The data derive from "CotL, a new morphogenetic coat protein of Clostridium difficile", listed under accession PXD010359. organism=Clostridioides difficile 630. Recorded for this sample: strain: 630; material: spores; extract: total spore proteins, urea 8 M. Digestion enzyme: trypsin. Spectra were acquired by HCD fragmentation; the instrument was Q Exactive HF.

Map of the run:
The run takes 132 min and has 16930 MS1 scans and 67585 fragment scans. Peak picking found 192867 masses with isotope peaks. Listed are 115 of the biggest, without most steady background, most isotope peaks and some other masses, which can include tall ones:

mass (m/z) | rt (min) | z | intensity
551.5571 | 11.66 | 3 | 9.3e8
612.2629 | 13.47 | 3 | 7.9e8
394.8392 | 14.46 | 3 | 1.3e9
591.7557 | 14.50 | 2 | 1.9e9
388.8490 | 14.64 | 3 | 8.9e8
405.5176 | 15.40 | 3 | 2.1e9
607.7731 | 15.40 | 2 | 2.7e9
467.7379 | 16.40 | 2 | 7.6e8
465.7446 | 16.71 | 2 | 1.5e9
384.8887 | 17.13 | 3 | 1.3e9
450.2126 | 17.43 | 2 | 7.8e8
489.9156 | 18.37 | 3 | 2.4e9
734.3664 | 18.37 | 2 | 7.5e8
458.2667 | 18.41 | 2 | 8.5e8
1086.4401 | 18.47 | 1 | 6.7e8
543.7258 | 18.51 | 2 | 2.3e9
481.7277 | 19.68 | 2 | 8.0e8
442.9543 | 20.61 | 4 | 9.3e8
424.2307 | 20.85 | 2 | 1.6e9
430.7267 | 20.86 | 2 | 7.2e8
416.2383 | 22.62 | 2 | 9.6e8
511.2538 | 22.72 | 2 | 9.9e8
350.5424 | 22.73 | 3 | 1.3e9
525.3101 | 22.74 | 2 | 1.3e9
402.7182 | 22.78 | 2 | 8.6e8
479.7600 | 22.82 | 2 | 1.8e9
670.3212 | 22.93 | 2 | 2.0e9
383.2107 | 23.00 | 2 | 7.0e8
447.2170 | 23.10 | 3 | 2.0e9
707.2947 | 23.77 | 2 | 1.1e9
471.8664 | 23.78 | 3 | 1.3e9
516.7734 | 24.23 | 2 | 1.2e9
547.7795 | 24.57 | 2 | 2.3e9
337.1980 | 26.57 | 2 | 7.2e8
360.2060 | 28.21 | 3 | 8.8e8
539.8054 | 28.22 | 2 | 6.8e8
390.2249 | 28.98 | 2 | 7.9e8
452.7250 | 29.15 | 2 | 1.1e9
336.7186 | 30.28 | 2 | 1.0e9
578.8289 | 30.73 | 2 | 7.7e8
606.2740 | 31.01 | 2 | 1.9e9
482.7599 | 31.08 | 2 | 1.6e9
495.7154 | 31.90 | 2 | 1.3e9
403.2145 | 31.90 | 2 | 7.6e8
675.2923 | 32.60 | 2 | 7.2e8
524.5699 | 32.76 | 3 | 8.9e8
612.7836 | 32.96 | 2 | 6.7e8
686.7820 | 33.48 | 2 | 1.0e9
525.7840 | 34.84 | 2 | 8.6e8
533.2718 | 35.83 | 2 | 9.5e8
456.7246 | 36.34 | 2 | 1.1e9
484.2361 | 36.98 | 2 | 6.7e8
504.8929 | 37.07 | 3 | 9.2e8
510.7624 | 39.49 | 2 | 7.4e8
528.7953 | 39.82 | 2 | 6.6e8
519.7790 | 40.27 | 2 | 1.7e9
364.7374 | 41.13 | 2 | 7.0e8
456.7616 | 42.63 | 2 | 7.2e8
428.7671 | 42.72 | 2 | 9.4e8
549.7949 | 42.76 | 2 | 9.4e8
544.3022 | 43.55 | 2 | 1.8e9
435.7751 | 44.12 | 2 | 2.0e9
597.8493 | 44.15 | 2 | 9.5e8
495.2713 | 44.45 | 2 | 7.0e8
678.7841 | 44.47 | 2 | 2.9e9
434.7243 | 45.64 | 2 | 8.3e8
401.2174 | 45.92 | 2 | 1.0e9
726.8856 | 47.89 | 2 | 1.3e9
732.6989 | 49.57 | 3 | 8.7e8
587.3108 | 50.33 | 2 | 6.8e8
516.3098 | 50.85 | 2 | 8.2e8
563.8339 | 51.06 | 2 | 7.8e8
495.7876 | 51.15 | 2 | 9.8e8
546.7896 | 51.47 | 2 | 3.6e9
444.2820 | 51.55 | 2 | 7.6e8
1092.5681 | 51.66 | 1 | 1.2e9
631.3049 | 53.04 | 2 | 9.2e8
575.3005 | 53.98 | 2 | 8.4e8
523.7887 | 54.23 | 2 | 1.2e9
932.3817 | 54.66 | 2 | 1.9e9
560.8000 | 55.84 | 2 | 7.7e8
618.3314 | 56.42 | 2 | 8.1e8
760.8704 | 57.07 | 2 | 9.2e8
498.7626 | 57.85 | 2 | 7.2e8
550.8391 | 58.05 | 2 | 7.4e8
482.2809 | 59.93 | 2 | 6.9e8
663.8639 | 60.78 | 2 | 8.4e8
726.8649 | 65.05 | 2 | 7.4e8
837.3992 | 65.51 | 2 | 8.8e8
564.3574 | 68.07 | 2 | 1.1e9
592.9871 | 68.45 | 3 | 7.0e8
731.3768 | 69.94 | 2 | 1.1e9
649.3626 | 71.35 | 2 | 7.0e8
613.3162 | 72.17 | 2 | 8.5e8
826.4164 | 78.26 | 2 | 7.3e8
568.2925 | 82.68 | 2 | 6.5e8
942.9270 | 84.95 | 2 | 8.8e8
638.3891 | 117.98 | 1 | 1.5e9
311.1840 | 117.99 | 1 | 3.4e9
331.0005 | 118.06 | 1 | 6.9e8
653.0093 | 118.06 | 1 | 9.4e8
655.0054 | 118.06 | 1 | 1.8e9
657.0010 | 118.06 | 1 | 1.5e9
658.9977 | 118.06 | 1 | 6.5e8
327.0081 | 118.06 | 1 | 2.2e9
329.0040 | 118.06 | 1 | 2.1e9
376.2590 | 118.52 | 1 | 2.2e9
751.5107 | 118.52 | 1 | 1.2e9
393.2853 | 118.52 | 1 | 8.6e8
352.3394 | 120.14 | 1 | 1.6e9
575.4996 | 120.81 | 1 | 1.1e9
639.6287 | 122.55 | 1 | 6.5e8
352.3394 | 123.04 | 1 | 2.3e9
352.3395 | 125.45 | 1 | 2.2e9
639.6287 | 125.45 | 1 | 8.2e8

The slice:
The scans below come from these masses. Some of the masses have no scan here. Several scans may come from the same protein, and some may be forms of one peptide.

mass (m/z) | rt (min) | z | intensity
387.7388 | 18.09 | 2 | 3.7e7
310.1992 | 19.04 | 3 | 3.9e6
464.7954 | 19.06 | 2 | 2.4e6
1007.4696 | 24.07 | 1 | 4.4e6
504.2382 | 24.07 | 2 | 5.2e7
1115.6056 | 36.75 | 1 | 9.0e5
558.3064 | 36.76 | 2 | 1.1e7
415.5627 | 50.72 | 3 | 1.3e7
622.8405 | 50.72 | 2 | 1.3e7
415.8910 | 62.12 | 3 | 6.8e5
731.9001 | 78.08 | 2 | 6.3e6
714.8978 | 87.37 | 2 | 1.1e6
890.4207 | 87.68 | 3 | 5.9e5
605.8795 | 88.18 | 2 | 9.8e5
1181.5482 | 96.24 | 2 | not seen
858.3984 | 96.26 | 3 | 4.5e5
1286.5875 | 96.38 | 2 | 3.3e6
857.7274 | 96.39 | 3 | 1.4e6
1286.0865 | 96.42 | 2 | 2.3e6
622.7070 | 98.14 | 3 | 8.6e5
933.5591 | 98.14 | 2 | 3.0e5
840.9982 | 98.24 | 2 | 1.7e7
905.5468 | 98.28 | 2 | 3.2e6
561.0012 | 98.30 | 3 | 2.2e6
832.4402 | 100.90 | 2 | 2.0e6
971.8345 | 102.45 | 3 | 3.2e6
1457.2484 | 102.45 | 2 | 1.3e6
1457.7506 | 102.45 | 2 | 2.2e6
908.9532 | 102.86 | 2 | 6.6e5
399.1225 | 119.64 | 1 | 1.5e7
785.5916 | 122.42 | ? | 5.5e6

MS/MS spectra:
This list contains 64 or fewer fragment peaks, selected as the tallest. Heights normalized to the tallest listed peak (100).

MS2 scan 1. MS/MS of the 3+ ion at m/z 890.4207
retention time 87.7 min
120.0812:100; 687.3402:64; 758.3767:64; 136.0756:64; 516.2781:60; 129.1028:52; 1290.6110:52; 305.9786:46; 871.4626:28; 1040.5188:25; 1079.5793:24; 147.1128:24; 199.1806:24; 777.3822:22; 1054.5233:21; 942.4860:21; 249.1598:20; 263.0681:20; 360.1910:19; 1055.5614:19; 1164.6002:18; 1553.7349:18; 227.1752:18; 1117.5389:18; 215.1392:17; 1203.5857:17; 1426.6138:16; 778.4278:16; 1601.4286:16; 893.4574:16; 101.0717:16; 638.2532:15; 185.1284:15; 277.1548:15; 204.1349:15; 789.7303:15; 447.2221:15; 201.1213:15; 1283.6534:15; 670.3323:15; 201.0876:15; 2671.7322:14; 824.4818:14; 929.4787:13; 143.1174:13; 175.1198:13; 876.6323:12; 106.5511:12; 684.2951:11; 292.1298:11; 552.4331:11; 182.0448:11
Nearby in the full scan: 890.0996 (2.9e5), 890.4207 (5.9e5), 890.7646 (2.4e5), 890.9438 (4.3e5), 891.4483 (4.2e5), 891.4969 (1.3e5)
Proposed peptide: DM[+15.9949]FDIDNKEDQFVIALAGNPNTGK picked at isotope +1
Estimated confidence: 0.70
Next best: DM[+15.9949]FDIDN[+0.9840]KEDQFVIALAGNPNTGK, probability 0.10
A deamidated peptide is hard to tell from a heavier isotope of the unmodified one.
Protein: Ferrous iron transport protein B (feoB, Q18C39)
Fragment matches for the leading candidate: y1 147.1128, y2 204.1349, y5 516.2781, y7 687.3402, y8 758.3767, y9 871.4626, y10 942.4860, y22++ 1203.5857, b2 263.0681, b5 638.2532, y1-H2O 129.1028, immonium Q 101.0717, immonium F 120.0812

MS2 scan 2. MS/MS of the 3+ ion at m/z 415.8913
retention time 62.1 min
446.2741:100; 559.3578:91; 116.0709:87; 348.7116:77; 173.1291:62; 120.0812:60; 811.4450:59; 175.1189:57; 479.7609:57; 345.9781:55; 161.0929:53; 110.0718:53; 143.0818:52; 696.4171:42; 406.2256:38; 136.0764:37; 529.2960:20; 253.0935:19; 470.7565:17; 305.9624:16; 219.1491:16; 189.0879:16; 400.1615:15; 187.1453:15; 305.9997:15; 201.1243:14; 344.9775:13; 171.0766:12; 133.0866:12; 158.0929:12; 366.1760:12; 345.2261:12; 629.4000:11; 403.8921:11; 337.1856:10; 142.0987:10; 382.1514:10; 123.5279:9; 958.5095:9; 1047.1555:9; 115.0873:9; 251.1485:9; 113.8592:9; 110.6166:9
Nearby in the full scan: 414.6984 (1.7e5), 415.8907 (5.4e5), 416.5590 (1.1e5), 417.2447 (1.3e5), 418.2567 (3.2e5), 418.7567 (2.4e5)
Proposed peptide: STVFN[+0.9840]HLTGLR
Estimated confidence: 0.99
Next best: none close
Protein: Ferrous iron transport protein B (feoB, Q18C39)
Fragment matches: y1 175.1189, y3 345.2261, y4 446.2741, y5 559.3578, y6 696.4171, y6++ 348.7116, y7 811.4450, y7++ 406.2256, y8 958.5095, y8++ 479.7609, y9++ 529.2960, b2 189.0879, y1-NH3 158.0929, y8-H2O++ 470.7565, b2-H2O 171.0766, a2 161.0929, int(TV-CO) 173.1291, int(TV) 201.1243, int(N[+0.9840]H) 253.0935, int(N[+0.9840]HL) 366.1760, int(FN[+0.9840]H) 400.1615, immonium H 110.0718, immonium F 120.0812

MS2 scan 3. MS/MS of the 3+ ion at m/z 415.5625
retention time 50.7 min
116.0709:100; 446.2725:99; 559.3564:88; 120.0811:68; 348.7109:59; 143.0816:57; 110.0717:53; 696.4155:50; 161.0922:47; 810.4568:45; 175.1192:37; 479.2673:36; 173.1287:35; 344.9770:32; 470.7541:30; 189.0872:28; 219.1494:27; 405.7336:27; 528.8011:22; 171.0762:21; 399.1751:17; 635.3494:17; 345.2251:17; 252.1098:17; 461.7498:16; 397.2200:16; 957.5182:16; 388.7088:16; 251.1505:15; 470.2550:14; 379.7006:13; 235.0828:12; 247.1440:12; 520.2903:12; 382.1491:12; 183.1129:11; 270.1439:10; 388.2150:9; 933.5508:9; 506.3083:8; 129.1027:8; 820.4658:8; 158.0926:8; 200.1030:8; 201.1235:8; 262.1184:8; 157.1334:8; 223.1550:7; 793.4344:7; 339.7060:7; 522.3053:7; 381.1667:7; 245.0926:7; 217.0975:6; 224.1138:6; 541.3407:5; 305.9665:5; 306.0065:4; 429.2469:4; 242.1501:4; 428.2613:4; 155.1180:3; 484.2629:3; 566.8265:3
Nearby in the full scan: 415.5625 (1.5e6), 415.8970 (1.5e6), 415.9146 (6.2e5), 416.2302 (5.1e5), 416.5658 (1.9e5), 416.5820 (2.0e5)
Against scan 2, the neutral mass is about 0.99 Da lighter. Recurring here: that scan's b2, y1, y3, y4, y5, y6 and y6++. Shifted by that mass, divided by the ion's charge: scan 2's y7 to 810.4568, y7++ to 405.7336, y8 to 957.5182, y8++ to 479.2673, y9++ to 528.8011.
Proposed peptide: STVFNHLTGLR
Estimated confidence: 0.99
Next best: none close
Protein: Ferrous iron transport protein B (feoB, Q18C39)
Fragment matches: y1 175.1192, y3 345.2251, y4 446.2725, y5 559.3564, y6 696.4155, y6++ 348.7109, y7 810.4568, y7++ 405.7336, y8 957.5182, y8++ 479.2673, y9++ 528.8011, b2 189.0872, y1-NH3 158.0926, y4-H2O 428.2613, y4-NH3 429.2469, y5-H2O 541.3407, y6-H2O++ 339.7060, y7-NH3 793.4344, y7-NH3++ 397.2200, y8-NH3++ 470.7541, y9-NH3++ 520.2903, b2-H2O 171.0762, b3-H2O 270.1439, a2 161.0922, int(TV-CO) 173.1287, int(TV-H2O) 183.1129, int(TV) 201.1235, int(VF-CO) 219.1494, int(HL-CO) 223.1550, int(NH-CO) 224.1138, int(VF) 247.1440, int(HL) 251.1505, int(NH) 252.1098, int(FN) 262.1184, int(FNH) 399.1751, immonium H 110.0717, immonium F 120.0811

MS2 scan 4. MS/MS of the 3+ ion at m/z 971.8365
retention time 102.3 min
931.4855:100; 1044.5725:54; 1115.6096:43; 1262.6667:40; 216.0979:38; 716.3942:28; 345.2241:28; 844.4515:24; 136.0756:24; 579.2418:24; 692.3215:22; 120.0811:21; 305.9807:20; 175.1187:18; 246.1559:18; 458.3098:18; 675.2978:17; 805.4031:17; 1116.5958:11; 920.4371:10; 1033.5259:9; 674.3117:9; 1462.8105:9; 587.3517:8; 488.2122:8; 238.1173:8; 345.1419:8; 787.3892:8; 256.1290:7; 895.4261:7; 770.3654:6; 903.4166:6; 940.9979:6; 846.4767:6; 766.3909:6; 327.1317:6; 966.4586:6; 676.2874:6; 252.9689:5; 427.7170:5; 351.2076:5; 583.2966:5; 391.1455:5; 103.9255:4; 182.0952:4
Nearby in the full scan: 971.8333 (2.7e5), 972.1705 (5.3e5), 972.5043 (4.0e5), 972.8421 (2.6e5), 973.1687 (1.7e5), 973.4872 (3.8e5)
Proposed peptide: NTEYALIDLPGTYSLFALSQEEIVAR
Estimated confidence: 0.99
Next best: none close
Protein: Ferrous iron transport protein B (feoB, Q18C39)
Fragment matches: y1 175.1187, y2 246.1559, y3 345.2241, y4 458.3098, y5 587.3517, y6 716.3942, y7 844.4515, y8 931.4855, y9 1044.5725, y10 1115.6096, y11 1262.6667, y13 1462.8105, y17++ 940.9979, b2 216.0979, b3 345.1419, b5 579.2418, b6 692.3215, b7 805.4031, b8 920.4371, b9 1033.5259, b3-H2O 327.1317, b6-H2O 674.3117, b6-NH3 675.2978, b7-H2O 787.3892, b8-NH3 903.4166, int(PGT-H2O) 238.1173, int(PGT) 256.1290, immonium F 120.0811, immonium Y 136.0756

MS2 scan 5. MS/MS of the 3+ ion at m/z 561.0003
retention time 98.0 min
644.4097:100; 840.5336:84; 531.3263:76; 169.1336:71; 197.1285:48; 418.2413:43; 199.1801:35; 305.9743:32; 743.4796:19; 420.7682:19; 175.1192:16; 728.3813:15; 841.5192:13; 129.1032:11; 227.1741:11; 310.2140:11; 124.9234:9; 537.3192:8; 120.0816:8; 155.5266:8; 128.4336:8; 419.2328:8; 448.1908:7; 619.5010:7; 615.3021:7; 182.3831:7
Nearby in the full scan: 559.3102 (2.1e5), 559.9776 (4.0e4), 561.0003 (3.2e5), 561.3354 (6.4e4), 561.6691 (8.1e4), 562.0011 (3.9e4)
Proposed peptide: LLEDSLGIPVILTAAR
Estimated confidence: 0.99
Next best: none close
Protein: Ferrous iron transport protein B (feoB, Q18C39)
Fragment matches: y1 175.1192, y4 418.2413, y5 531.3263, y6 644.4097, y7 743.4796, y8 840.5336, y8++ 420.7682, b2 227.1741, b7 728.3813, a2 199.1801, int(PV-CO) 169.1336, int(PV) 197.1285, int(IPV) 310.2140

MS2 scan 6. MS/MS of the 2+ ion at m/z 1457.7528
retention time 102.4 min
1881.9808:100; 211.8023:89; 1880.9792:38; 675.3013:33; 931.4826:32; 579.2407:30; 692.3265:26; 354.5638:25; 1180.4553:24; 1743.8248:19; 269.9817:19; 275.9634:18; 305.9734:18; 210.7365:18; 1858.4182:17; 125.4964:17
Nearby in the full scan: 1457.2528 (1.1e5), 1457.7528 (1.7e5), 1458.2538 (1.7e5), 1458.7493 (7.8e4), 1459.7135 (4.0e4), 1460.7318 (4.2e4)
Proposed peptide: NTEYALIDLPGTYSLFALSQEEIVAR picked at isotope +1
Estimated confidence: 0.60
Next best: none close
Protein: Ferrous iron transport protein B (feoB, Q18C39), if the peptide is right
Fragment matches: y8 931.4826, y17 1880.9792, b5 579.2407, b6 692.3265, b6-NH3 675.3013, y17 13C 1881.9808

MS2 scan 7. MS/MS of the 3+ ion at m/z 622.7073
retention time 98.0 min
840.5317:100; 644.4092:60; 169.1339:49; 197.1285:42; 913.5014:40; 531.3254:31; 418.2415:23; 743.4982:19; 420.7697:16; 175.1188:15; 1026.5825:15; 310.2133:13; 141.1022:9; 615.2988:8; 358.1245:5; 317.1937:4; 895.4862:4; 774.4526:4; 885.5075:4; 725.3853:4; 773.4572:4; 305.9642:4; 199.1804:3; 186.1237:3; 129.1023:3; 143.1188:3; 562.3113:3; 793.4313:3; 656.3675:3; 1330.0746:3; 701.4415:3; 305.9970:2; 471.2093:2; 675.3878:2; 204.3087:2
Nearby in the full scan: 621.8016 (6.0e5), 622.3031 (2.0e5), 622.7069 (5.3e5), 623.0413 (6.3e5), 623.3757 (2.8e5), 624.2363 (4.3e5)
Proposed peptide: [+57.0215]-KLLEDSLGIPVILTAAR
Estimated confidence: 0.50
Next best: K[+57.0215]LLEDSLGIPVILTAAR, probability 0.30
Positional isomers that this scan does not fully resolve.
Protein: Ferrous iron transport protein B (feoB, Q18C39), if the peptide is right
Fragment matches for the leading candidate: y1 175.1188, y3 317.1937, y4 418.2415, y5 531.3254, y6 644.4092, y8 840.5317, y8++ 420.7697, b1 186.1237, b5 656.3675, b8 913.5014, b9 1026.5825, b2-H2O++ 141.1022, b6-H2O 725.3853, b8-H2O 895.4862, a8 885.5075, int(PV-CO) 169.1339, int(PV) 197.1285, int(IPV) 310.2133

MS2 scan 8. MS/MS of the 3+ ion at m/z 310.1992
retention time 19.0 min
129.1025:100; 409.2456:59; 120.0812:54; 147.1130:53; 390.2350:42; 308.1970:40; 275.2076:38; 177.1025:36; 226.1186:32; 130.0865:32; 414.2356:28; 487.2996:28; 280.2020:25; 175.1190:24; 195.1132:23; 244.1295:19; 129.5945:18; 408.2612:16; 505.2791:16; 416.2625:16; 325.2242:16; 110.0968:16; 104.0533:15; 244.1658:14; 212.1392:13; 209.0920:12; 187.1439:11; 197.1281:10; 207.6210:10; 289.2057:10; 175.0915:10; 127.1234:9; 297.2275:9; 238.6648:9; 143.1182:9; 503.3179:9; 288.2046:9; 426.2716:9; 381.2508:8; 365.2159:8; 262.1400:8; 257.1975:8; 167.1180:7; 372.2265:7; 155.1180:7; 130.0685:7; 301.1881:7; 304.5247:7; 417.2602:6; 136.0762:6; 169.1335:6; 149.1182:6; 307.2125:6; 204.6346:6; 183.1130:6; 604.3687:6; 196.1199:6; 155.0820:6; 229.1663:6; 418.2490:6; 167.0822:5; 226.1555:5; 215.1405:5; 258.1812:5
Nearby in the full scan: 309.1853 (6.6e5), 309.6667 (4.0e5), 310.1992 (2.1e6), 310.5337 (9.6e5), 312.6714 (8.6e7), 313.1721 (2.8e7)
Proposed peptide: [+26.0157]-KGITIDKK
Estimated confidence: 0.90
Next best: none close
Protein: Ferrous iron transport protein B (feoB, Q18C39)
Fragment matches: y1 147.1130, y2 275.2076, y3 390.2350, y4 503.3179, y5 604.3687, b1 155.1180, b2 212.1392, b3 325.2242, b4 426.2716, y1-H2O 129.1025, y1-NH3 130.0865, y2-H2O 257.1975, y2-NH3 258.1812, y2-NH3++ 129.5945, y3-H2O 372.2265, b2-NH3 195.1132, b3-H2O 307.2125, b3-NH3 308.1970, b4-H2O 408.2612, b4-NH3 409.2456, b4-H2O++ 204.6346, a1 127.1234, a3 297.2275, precursor-NH3+++ 304.5247, int(IT-CO) 187.1439, int(IT-H2O) 197.1281, int(IT) 215.1405, int(DK) 244.1295

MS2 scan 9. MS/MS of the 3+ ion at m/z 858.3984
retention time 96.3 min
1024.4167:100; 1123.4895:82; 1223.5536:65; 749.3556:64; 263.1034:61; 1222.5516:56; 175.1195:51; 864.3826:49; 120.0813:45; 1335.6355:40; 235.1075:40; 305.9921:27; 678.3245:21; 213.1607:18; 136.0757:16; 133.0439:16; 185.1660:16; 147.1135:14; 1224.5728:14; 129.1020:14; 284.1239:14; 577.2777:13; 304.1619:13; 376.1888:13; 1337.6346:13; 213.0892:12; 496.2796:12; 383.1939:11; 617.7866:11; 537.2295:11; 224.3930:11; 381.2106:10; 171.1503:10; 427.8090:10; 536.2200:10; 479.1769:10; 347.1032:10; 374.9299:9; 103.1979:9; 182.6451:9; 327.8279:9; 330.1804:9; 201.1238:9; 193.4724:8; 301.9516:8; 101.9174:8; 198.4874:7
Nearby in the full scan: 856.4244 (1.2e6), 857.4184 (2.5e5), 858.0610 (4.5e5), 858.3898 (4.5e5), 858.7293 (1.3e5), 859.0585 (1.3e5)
Proposed peptide: DFIC[+57.0215]FGNPDAVIVVC[+57.0215]DATC[+57.0215]LER picked at isotope +2
Estimated confidence: 0.98
Next best: none close
Protein: Ferrous iron transport protein B (feoB, Q18C39)
Fragment matches: y1 175.1195, y2 304.1619, y4 577.2777, y5 678.3245, y6 749.3556, y7 864.3826, y8 1024.4167, y9 1123.4895, y10 1222.5516, y11 1335.6355, b2 263.1034, b3 376.1888, b4 536.2200, a2 235.1075, int(VI-CO) 185.1660, int(PD) 213.0892, int(VI) 213.1607, int(PDA) 284.1239, int(C[+57.0215]DA) 347.1032, int(PDAV) 383.1939, int(PDAVI) 496.2796, immonium F 120.0813, immonium C(cam) 133.0439, y10 13C 1223.5536

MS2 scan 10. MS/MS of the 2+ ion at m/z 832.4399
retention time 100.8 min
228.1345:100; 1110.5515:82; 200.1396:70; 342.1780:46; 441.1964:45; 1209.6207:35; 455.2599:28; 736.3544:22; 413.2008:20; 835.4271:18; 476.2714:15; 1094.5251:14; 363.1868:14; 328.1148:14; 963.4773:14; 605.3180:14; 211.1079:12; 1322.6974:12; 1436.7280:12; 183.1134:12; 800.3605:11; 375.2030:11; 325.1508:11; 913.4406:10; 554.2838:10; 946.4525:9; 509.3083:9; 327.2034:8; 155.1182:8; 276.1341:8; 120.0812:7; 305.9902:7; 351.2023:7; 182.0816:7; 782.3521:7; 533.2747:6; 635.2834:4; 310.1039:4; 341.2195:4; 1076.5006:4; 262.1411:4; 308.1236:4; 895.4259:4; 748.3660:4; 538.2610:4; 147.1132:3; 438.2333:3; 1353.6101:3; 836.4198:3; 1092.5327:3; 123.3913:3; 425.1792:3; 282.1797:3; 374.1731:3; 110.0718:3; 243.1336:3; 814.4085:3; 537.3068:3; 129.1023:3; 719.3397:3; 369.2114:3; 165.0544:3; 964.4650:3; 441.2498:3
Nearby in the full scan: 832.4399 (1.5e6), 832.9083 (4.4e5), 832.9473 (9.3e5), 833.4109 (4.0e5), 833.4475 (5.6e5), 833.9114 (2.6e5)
Proposed peptide: NLNLVFQVMELTDK
Estimated confidence: 0.99
Next best: none close
Protein: Ferrous iron transport protein B (feoB, Q18C39)
Fragment matches: y1 147.1132, y2 262.1411, y3 363.1868, y4 476.2714, y5 605.3180, y6 736.3544, y7 835.4271, y8 963.4773, y9 1110.5515, y10 1209.6207, y11 1322.6974, y12 1436.7280, b2 228.1345, b3 342.1780, b4 455.2599, y1-H2O 129.1023, y6-NH3 719.3397, y8-NH3 946.4525, y9-H2O 1092.5327, b2-NH3 211.1079, b3-NH3 325.1508, b4-NH3 438.2333, b5-NH3 537.3068, a2 200.1396, int(EL) 243.1336, int(FQ) 276.1341, int(NLV) 327.2034, int(LNL) 341.2195, int(MEL) 374.1731, int(VFQ) 375.2030, immonium F 120.0812

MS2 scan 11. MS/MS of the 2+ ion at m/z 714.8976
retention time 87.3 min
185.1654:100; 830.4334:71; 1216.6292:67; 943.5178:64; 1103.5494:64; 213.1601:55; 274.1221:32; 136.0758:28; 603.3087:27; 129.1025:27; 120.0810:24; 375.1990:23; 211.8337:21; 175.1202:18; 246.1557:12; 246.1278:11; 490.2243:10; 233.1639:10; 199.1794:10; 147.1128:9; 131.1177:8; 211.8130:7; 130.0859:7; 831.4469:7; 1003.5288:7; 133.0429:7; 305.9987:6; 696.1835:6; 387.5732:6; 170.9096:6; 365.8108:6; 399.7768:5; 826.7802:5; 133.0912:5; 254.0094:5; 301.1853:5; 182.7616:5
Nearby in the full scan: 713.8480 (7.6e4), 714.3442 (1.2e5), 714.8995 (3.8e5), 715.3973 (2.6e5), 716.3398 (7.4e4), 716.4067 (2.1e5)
Proposed peptide: VILC[+57.0215]INLIDEAR
Estimated confidence: 0.99
Next best: none close
Protein: Ferrous iron transport protein B (feoB, Q18C39)
Fragment matches: y1 175.1202, y2 246.1557, y3 375.1990, y4 490.2243, y5 603.3087, y7 830.4334, y8 943.5178, y9 1103.5494, y10 1216.6292, b2 213.1601, a2 185.1654, int(LC[+57.0215]-CO) 246.1278, int(LC[+57.0215]) 274.1221, immonium C(cam) 133.0429

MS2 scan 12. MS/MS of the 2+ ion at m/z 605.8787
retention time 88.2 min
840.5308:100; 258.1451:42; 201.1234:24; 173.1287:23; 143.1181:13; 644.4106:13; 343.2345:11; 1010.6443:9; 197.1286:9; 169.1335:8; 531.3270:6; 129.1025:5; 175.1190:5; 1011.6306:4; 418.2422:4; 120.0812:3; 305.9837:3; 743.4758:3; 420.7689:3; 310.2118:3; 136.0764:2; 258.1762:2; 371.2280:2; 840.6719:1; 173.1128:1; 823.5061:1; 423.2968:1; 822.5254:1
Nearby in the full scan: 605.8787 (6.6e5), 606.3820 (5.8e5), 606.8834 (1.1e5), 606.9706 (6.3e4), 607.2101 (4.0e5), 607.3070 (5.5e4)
Compared with scan 5, this peptide measures about 470.24 Da lighter. Recurring here: that scan's y1, y4, y5, y6, y7, y8 and y8++. Moved by the same mass: scan 5's b7 to 258.1451 (b3 here).
Proposed peptide: SLGIPVILTAAR
Estimated confidence: 0.99
Next best: none close
Protein: Ferrous iron transport protein B (feoB, Q18C39)
Fragment matches: y1 175.1190, y4 418.2422, y5 531.3270, y6 644.4106, y7 743.4758, y8 840.5308, y8++ 420.7689, y10 1010.6443, b2 201.1234, b3 258.1451, b4 371.2280, y8-H2O 822.5254, y8-NH3 823.5061, a2 173.1287, a4 343.2345, int(PV-CO) 169.1335, int(PV) 197.1286, int(IPV) 310.2118, int(IPVI) 423.2968

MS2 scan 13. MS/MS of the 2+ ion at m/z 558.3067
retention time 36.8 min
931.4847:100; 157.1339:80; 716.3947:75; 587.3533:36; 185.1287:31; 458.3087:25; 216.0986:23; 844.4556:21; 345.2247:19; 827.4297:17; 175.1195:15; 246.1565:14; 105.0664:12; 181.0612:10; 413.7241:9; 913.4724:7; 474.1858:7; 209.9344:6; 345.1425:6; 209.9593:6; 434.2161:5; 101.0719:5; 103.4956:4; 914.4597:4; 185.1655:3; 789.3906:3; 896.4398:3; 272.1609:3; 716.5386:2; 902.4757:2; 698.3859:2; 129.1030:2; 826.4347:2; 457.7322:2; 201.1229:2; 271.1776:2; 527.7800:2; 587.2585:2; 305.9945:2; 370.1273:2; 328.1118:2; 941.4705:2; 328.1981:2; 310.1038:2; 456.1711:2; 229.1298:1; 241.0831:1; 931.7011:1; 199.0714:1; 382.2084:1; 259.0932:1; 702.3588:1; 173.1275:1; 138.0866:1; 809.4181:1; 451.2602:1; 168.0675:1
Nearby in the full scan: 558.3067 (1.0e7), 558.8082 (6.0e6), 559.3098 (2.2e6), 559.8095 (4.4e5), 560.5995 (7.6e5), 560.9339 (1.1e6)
Relative to scan 4, the neutral mass is about 1797.89 Da lighter. Shared peaks include scan 4's y1, y2, y3, y4, y5, y6, y7 and y8.
Proposed peptide: ALSQEEIVAR
Estimated confidence: 0.99
Next best: none close
Protein: Ferrous iron transport protein B (feoB, Q18C39)
Fragment matches: y1 175.1195, y2 246.1565, y3 345.2247, y4 458.3087, y5 587.3533, y6 716.3947, y7 844.4556, y8 931.4847, b2 185.1287, b3 272.1609, y2-NH3 229.1298, y3-NH3 328.1981, y6-H2O 698.3859, y7-NH3 827.4297, y7-H2O++ 413.7241, y8-H2O 913.4724, y8-NH3 914.4597, y8-NH3++ 457.7322, b4-H2O 382.2084, a2 157.1339, int(LS-CO) 173.1275, int(LS) 201.1229, int(SQ) 216.0986, int(EE-H2O) 241.0831, int(EE) 259.0932, int(SQE) 345.1425, int(SQEE) 474.1858, immonium Q 101.0719

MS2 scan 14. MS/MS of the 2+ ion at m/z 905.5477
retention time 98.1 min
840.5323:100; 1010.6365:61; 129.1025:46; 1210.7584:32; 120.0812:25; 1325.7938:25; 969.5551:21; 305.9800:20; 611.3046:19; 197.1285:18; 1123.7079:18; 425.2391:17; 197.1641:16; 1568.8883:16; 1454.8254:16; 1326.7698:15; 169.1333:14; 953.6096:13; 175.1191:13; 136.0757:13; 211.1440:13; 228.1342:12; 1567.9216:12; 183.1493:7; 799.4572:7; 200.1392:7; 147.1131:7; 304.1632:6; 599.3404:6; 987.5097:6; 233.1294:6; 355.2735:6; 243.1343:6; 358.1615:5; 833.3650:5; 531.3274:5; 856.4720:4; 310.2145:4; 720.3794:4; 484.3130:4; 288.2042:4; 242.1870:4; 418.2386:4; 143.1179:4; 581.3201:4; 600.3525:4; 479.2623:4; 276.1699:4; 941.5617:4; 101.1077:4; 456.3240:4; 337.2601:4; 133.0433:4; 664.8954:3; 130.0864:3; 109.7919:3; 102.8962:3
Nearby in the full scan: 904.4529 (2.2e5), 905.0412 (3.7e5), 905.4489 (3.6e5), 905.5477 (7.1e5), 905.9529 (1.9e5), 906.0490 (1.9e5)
Proposed peptide: KLLEDSLGIPVILTAAR picked at isotope +1
Estimated confidence: 0.99
Next best: none close
Protein: Ferrous iron transport protein B (feoB, Q18C39)
Fragment matches: y1 175.1191, y4 418.2386, y5 531.3274, y8 840.5323, y9 953.6096, y10 1010.6365, y11 1123.7079, y12 1210.7584, y13 1325.7938, y14 1454.8254, y15 1567.9216, b2 242.1870, b3 355.2735, b4 484.3130, b5 599.3404, b7 799.4572, b8 856.4720, b9 969.5551, b3-H2O 337.2601, b5-H2O 581.3201, a1 101.1077, a9 941.5617, int(PV-CO) 169.1333, int(IP-CO) 183.1493, int(PV) 197.1285, int(IP) 211.1440, int(LE) 243.1343, int(IPV) 310.2145, int(LED) 358.1615

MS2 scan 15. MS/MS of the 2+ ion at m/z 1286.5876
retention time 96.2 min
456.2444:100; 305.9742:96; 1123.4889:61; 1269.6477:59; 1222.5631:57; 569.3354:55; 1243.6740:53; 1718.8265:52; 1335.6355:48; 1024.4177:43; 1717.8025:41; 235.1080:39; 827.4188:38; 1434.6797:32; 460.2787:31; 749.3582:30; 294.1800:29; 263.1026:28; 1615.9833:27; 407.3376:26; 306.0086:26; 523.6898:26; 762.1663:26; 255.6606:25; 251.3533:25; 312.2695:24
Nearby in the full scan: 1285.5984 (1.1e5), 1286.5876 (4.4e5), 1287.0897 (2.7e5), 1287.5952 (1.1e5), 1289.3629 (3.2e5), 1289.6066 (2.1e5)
Proposed peptide: DFIC[+57.0215]FGNPDAVIVVC[+57.0215]DATC[+57.0215]LER picked at isotope +1
Estimated confidence: 0.90
Next best: none close
Protein: Ferrous iron transport protein B (feoB, Q18C39)
Fragment matches: y6 749.3582, y8 1024.4177, y9 1123.4889, y10 1222.5631, y11 1335.6355, y15 1717.8025, b2 263.1026, a2 235.1080

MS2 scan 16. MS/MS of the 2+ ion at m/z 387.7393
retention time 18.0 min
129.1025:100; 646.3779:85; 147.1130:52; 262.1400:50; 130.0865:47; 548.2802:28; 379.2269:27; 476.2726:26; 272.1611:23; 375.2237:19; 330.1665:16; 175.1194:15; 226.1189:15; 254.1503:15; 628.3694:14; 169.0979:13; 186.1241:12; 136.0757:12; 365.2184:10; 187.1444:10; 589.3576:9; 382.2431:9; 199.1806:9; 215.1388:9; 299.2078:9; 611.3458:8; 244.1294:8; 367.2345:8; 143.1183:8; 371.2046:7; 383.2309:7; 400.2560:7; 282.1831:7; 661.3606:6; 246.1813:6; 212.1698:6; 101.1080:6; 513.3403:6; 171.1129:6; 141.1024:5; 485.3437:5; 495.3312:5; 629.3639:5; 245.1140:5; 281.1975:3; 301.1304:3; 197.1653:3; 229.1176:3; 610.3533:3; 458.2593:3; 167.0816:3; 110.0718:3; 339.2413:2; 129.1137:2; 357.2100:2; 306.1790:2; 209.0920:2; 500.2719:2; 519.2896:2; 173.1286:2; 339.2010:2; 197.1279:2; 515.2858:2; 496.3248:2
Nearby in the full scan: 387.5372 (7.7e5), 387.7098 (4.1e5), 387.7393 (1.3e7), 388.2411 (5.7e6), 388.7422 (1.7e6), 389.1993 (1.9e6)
Proposed peptide: KGITIDK
Estimated confidence: 0.99
Next best: none close
Protein: Ferrous iron transport protein B (feoB, Q18C39)
Fragment matches: y1 147.1130, y2 262.1400, y3 375.2237, y4 476.2726, y5 589.3576, y6 646.3779, b2 186.1241, b3 299.2078, b4 400.2560, b5 513.3403, b6 628.3694, y1-H2O 129.1025, y1-NH3 130.0865, y2-H2O 244.1294, y2-NH3 245.1140, y3-H2O 357.2100, y4-H2O 458.2593, b2-NH3 169.0979, b3-H2O 281.1975, b3-NH3 282.1831, b4-H2O 382.2431, b4-NH3 383.2309, b5-H2O 495.3312, b6-H2O 610.3533, b6-NH3 611.3458, a1 101.1080, a5 485.3437, precursor-NH3++ 379.2269, int(GI-CO) 143.1183, int(GI) 171.1129, int(IT-CO) 187.1444, int(IT-H2O) 197.1279, int(IT) 215.1388, int(ID) 229.1176, int(GIT-H2O) 254.1503, int(GIT) 272.1611, int(TID) 330.1665

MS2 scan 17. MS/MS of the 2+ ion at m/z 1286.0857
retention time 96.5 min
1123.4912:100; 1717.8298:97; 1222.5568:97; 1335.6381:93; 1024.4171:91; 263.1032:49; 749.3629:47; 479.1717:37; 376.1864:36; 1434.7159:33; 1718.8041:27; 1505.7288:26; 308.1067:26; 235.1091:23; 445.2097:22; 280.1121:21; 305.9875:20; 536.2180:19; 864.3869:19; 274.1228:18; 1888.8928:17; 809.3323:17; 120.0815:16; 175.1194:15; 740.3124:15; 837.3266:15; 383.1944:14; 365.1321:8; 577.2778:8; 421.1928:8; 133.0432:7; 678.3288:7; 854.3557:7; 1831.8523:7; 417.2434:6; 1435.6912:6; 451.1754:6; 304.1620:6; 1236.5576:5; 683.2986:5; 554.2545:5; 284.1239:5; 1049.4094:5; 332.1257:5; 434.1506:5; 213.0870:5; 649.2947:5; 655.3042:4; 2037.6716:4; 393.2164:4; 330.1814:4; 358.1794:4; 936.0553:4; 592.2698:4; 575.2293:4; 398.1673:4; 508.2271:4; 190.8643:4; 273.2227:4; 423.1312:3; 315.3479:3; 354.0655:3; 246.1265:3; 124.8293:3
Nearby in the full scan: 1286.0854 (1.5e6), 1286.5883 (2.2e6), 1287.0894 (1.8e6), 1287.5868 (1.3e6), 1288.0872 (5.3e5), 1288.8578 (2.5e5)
Proposed peptide: DFIC[+57.0215]FGNPDAVIVVC[+57.0215]DATC[+57.0215]LER
Estimated confidence: 0.99
Next best: none close
Protein: Ferrous iron transport protein B (feoB, Q18C39)
Fragment matches: y1 175.1194, y2 304.1620, y3 417.2434, y4 577.2778, y5 678.3288, y6 749.3629, y7 864.3869, y8 1024.4171, y9 1123.4912, y10 1222.5568, y11 1335.6381, y12 1434.7159, y13 1505.7288, y15 1717.8298, y16 1831.8523, y17 1888.8928, b2 263.1032, b3 376.1864, b4 536.2180, b5 683.2986, b6 740.3124, b7 854.3557, b11 1236.5576, b3-H2O 358.1794, b7-NH3 837.3266, b9-NH3 1049.4094, a2 235.1091, a4 508.2271, int(PD) 213.0870, int(IC[+57.0215]-CO) 246.1265, int(IC[+57.0215]) 274.1228, int(C[+57.0215]F-CO) 280.1121, int(PDA) 284.1239, int(C[+57.0215]F) 308.1067, int(PDAV) 383.1944, int(NPDA) 398.1673, int(FIC[+57.0215]) 421.1928, int(C[+57.0215]FGN) 479.1717, immonium F 120.0815, immonium C(cam) 133.0432

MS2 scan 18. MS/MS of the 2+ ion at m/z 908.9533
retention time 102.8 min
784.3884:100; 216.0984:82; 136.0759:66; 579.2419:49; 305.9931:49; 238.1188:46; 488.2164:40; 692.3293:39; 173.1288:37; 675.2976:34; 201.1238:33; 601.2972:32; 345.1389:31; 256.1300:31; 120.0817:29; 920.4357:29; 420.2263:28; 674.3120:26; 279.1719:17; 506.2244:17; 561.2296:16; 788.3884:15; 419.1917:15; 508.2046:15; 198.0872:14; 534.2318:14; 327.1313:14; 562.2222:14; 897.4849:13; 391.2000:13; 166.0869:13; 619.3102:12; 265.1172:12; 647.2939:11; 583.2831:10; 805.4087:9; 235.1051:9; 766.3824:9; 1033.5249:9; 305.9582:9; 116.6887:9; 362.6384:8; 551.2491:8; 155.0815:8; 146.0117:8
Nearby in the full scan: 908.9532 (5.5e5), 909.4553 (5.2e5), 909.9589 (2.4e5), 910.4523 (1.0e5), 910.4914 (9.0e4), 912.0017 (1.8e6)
Compared with scan 4, the neutral mass is about 1096.60 Da lighter. The peaks in common include that scan's b2, b3, b5, b6, b7, b8 and b9.
Proposed peptide: NTEYALIDLPGTYSLF
Estimated confidence: 0.99
Next best: none close
Protein: Ferrous iron transport protein B (feoB, Q18C39)
Fragment matches: y1 166.0869, y2 279.1719, y7 784.3884, y8 897.4849, b2 216.0984, b3 345.1389, b4 508.2046, b5 579.2419, b6 692.3293, b7 805.4087, b8 920.4357, b9 1033.5249, y7-H2O 766.3824, b2-H2O 198.0872, b3-H2O 327.1313, b5-H2O 561.2296, b5-NH3 562.2222, b6-H2O 674.3120, b6-NH3 675.2976, b7-NH3 788.3884, a5 551.2491, int(PG) 155.0815, int(SL-CO) 173.1288, int(SL) 201.1238, int(PGT-H2O) 238.1188, int(PGT) 256.1300, int(TY) 265.1172, int(PGTY) 419.1917, int(PGTYS) 506.2244, int(PGTYSL) 619.3102, immonium F 120.0817, immonium Y 136.0759

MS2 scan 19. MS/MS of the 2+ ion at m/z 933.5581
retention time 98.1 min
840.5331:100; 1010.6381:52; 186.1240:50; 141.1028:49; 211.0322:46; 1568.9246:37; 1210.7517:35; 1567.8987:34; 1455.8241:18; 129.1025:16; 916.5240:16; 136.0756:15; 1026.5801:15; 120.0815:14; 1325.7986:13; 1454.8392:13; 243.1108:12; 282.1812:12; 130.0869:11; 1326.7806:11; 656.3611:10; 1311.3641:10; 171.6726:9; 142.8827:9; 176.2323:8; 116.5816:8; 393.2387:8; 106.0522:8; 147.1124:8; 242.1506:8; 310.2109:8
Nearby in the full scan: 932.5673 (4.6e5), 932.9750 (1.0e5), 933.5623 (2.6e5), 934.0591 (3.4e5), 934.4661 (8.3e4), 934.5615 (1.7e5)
Proposed peptide: K[+57.0215]LLEDSLGIPVILTAAR
Estimated confidence: 0.30
Next best: [+57.0215]-KLLEDSLGIPVILTAAR, probability 0.10
Positional isomers that this scan does not fully resolve.
Protein: Ferrous iron transport protein B (feoB, Q18C39), if the peptide is right
Fragment matches for the leading candidate: y8 840.5331, y10 1010.6381, y12 1210.7517, y13 1325.7986, y14 1454.8392, y15 1567.8987, b5 656.3611, b9 1026.5801, b2-NH3 282.1812, int(IPV) 310.2109

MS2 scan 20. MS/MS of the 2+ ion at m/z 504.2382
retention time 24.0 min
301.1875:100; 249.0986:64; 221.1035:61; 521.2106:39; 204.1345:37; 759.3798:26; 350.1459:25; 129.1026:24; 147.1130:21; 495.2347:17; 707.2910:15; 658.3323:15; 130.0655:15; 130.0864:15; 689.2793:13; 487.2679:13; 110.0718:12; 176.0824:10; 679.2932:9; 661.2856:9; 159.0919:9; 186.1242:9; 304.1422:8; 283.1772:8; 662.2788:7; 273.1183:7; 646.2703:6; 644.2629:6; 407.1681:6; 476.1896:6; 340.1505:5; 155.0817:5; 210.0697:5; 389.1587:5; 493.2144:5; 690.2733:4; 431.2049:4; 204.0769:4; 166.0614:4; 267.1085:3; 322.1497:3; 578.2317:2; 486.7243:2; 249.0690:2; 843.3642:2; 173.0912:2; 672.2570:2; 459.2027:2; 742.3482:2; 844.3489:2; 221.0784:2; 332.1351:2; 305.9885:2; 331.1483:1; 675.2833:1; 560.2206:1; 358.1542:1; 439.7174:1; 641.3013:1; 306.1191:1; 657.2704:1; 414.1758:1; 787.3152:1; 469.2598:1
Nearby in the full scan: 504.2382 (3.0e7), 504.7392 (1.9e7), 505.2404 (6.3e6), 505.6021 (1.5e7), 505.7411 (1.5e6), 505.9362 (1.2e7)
Proposed peptide: [-17.0265]-QHTGNWPGK
Estimated confidence: 0.99
Next best: none close
Protein: Ferrous iron transport protein B (feoB, Q18C39)
Fragment matches: y1 147.1130, y2 204.1345, y3 301.1875, y4 487.2679, y6 658.3323, y7 759.3798, b2 249.0986, b3 350.1459, b4 407.1681, b5 521.2106, b6 707.2910, y1-H2O 129.1026, y1-NH3 130.0864, y2-H2O 186.1242, y3-H2O 283.1772, y4-H2O 469.2598, y6-NH3 641.3013, y7-NH3 742.3482, y8-H2O++ 439.7174, b3-H2O 332.1351, b4-H2O 389.1587, b6-H2O 689.2793, b7-NH3 787.3152, a2 221.1035, a3 322.1497, a5 493.2144, a6 679.2932, precursor-H2O++ 495.2347, int(PG) 155.0817, int(TGN) 273.1183, int(GNW) 358.1542, int(TGNW) 459.2027, immonium H 110.0718, immonium W 159.0919

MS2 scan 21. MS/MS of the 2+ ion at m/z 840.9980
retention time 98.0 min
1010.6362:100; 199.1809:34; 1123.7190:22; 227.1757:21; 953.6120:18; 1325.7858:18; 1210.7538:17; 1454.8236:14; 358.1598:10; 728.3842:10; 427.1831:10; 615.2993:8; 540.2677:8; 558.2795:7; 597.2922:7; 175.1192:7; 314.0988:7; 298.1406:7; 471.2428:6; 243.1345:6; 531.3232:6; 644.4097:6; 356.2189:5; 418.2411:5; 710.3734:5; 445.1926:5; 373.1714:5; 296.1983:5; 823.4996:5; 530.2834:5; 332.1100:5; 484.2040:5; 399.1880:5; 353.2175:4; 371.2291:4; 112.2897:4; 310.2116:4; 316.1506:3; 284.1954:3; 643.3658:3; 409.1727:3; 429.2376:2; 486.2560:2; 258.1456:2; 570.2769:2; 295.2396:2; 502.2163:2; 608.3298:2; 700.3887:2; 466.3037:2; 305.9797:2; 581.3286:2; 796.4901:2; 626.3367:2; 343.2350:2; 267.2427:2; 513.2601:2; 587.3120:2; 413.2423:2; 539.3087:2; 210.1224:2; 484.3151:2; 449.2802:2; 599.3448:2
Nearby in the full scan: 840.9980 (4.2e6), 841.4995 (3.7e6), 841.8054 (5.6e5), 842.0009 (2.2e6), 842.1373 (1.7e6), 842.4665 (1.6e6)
The same neutral mass as scan 5, at another charge and at about the same time. The peaks in common include that scan's b2, b7, y1, y4, y5 and y6.
Proposed peptide: LLEDSLGIPVILTAAR
Estimated confidence: 0.99
Next best: none close
Protein: Ferrous iron transport protein B (feoB, Q18C39)
Fragment matches: y1 175.1192, y4 418.2411, y5 531.3232, y6 644.4097, y9 953.6120, y10 1010.6362, y11 1123.7190, y12 1210.7538, y13 1325.7858, y14 1454.8236, b2 227.1757, b3 356.2189, b4 471.2428, b5 558.2795, b7 728.3842, y8-NH3 823.4996, b5-H2O 540.2677, b7-H2O 710.3734, a2 199.1809, a5 530.2834, a7 700.3887, int(LE) 243.1345, int(SLG) 258.1456, int(LGI) 284.1954, int(DSL-H2O) 298.1406, int(IPV) 310.2116, int(EDS-H2O) 314.0988, int(DSL) 316.1506, int(EDS) 332.1100, int(LED) 358.1598, int(SLGI) 371.2291, int(DSLG) 373.1714, int(LEDS) 445.1926

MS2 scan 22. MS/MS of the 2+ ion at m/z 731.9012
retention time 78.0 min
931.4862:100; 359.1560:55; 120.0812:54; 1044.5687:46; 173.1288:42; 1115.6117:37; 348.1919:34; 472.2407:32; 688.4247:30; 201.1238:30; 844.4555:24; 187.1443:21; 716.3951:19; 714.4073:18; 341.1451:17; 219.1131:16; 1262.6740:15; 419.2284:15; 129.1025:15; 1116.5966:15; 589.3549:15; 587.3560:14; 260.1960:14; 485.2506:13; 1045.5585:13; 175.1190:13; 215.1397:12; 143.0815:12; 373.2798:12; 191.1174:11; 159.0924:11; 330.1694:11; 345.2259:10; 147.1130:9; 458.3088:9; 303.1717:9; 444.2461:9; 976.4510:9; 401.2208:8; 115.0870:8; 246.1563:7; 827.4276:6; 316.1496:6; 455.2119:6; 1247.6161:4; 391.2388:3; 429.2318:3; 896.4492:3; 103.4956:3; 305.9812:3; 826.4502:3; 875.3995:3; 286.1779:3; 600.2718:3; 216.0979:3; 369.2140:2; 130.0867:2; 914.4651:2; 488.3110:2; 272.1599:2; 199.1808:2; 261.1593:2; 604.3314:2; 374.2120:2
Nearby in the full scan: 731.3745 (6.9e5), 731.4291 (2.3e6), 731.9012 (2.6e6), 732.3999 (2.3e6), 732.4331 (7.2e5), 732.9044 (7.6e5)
Compared with scan 13, this peptide measures about 347.19 Da heavier. The peaks in common include that scan's y1, y2, y3, y4, y5, y6, y7 and y8.
Proposed peptide: SLFALSQEEIVAR
Estimated confidence: 0.99
Next best: none close
Protein: Ferrous iron transport protein B (feoB, Q18C39)
Fragment matches: y1 175.1190, y2 246.1563, y3 345.2259, y4 458.3088, y5 587.3560, y6 716.3951, y7 844.4555, y8 931.4862, y9 1044.5687, y10 1115.6117, y11 1262.6740, b2 201.1238, b3 348.1919, b4 419.2284, y7-H2O 826.4502, y7-NH3 827.4276, y8-NH3 914.4651, b4-H2O 401.2208, a2 173.1288, int(FA-CO) 191.1174, int(SQ) 216.0979, int(FA) 219.1131, int(LF) 261.1593, int(ALS) 272.1599, immonium F 120.0812

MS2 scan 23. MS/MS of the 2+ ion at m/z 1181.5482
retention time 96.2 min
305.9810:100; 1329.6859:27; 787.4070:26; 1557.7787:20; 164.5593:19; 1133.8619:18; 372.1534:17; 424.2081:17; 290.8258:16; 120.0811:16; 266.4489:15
Proposed peptide: NGSGMDELLDTLNDVSFDKYK picked at isotope +1
Estimated confidence: 0.50
Next best: N[+0.9840]GSGMDELLDTLNDVSFDKYK, probability 0.05
A deamidated peptide is hard to tell from a heavier isotope of the unmodified one.
Protein: Ferrous iron transport protein B (feoB, Q18C39), if the peptide is right
Fragment matches for the leading candidate: y6 787.4070, y11 1329.6859, y13 1557.7787, immonium F 120.0811

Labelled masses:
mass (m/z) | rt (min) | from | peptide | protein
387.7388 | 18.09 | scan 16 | KGITIDK | feoB
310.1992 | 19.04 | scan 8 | [+26.0157]-KGITIDKK | feoB
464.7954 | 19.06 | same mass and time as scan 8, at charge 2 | [+26.0157]-KGITIDKK | feoB
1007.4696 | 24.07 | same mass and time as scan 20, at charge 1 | [-17.0265]-QHTGNWPGK | feoB
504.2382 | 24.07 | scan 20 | [-17.0265]-QHTGNWPGK | feoB
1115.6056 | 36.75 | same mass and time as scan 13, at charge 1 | ALSQEEIVAR | feoB
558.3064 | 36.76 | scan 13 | ALSQEEIVAR | feoB
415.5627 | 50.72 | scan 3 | STVFNHLTGLR | feoB
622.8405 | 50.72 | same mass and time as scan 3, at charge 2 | STVFNHLTGLR | feoB
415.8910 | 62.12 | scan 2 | STVFN[+0.9840]HLTGLR | feoB
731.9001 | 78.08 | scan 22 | SLFALSQEEIVAR | feoB
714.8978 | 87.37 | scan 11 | VILC[+57.0215]INLIDEAR | feoB
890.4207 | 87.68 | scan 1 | DM[+15.9949]FDIDNKEDQFVIALAGNPNTGK picked at isotope +1 (uncertain) | feoB
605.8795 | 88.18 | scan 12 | SLGIPVILTAAR | feoB
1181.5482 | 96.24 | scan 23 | NGSGMDELLDTLNDVSFDKYK picked at isotope +1 (uncertain) | feoB, if the peptide is right
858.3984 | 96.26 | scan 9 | DFIC[+57.0215]FGNPDAVIVVC[+57.0215]DATC[+57.0215]LER picked at isotope +2 | feoB
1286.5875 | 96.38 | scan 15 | DFIC[+57.0215]FGNPDAVIVVC[+57.0215]DATC[+57.0215]LER picked at isotope +1 | feoB
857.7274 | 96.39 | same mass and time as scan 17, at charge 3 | DFIC[+57.0215]FGNPDAVIVVC[+57.0215]DATC[+57.0215]LER | feoB
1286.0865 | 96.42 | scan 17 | DFIC[+57.0215]FGNPDAVIVVC[+57.0215]DATC[+57.0215]LER | feoB
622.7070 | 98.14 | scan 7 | [+57.0215]-KLLEDSLGIPVILTAAR (only a guess) | feoB, if the peptide is right
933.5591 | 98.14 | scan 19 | K[+57.0215]LLEDSLGIPVILTAAR (only a guess) | feoB, if the peptide is right
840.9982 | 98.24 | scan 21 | LLEDSLGIPVILTAAR | feoB
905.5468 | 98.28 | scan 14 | KLLEDSLGIPVILTAAR picked at isotope +1 | feoB
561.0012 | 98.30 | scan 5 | LLEDSLGIPVILTAAR | feoB
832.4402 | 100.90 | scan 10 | NLNLVFQVMELTDK | feoB
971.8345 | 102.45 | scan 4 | NTEYALIDLPGTYSLFALSQEEIVAR | feoB
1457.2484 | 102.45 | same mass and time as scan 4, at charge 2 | NTEYALIDLPGTYSLFALSQEEIVAR | feoB
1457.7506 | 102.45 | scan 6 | NTEYALIDLPGTYSLFALSQEEIVAR picked at isotope +1 (uncertain) | feoB, if the peptide is right
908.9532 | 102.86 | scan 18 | NTEYALIDLPGTYSLF | feoB
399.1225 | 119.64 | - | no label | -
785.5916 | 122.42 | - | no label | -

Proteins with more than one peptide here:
- Scans 1, 2, 3, 4, 5, 8, 9, 10, 11, 12, 13, 14, 15, 16, 17, 18, 20, 21 and 22: 15 peptides of Ferrous iron transport protein B (feoB, Q18C39). These scans cover residues 15-58, 71-144 and 146-169 of its 706 residues. Scans 6, 7, 19 and 23 may belong here too.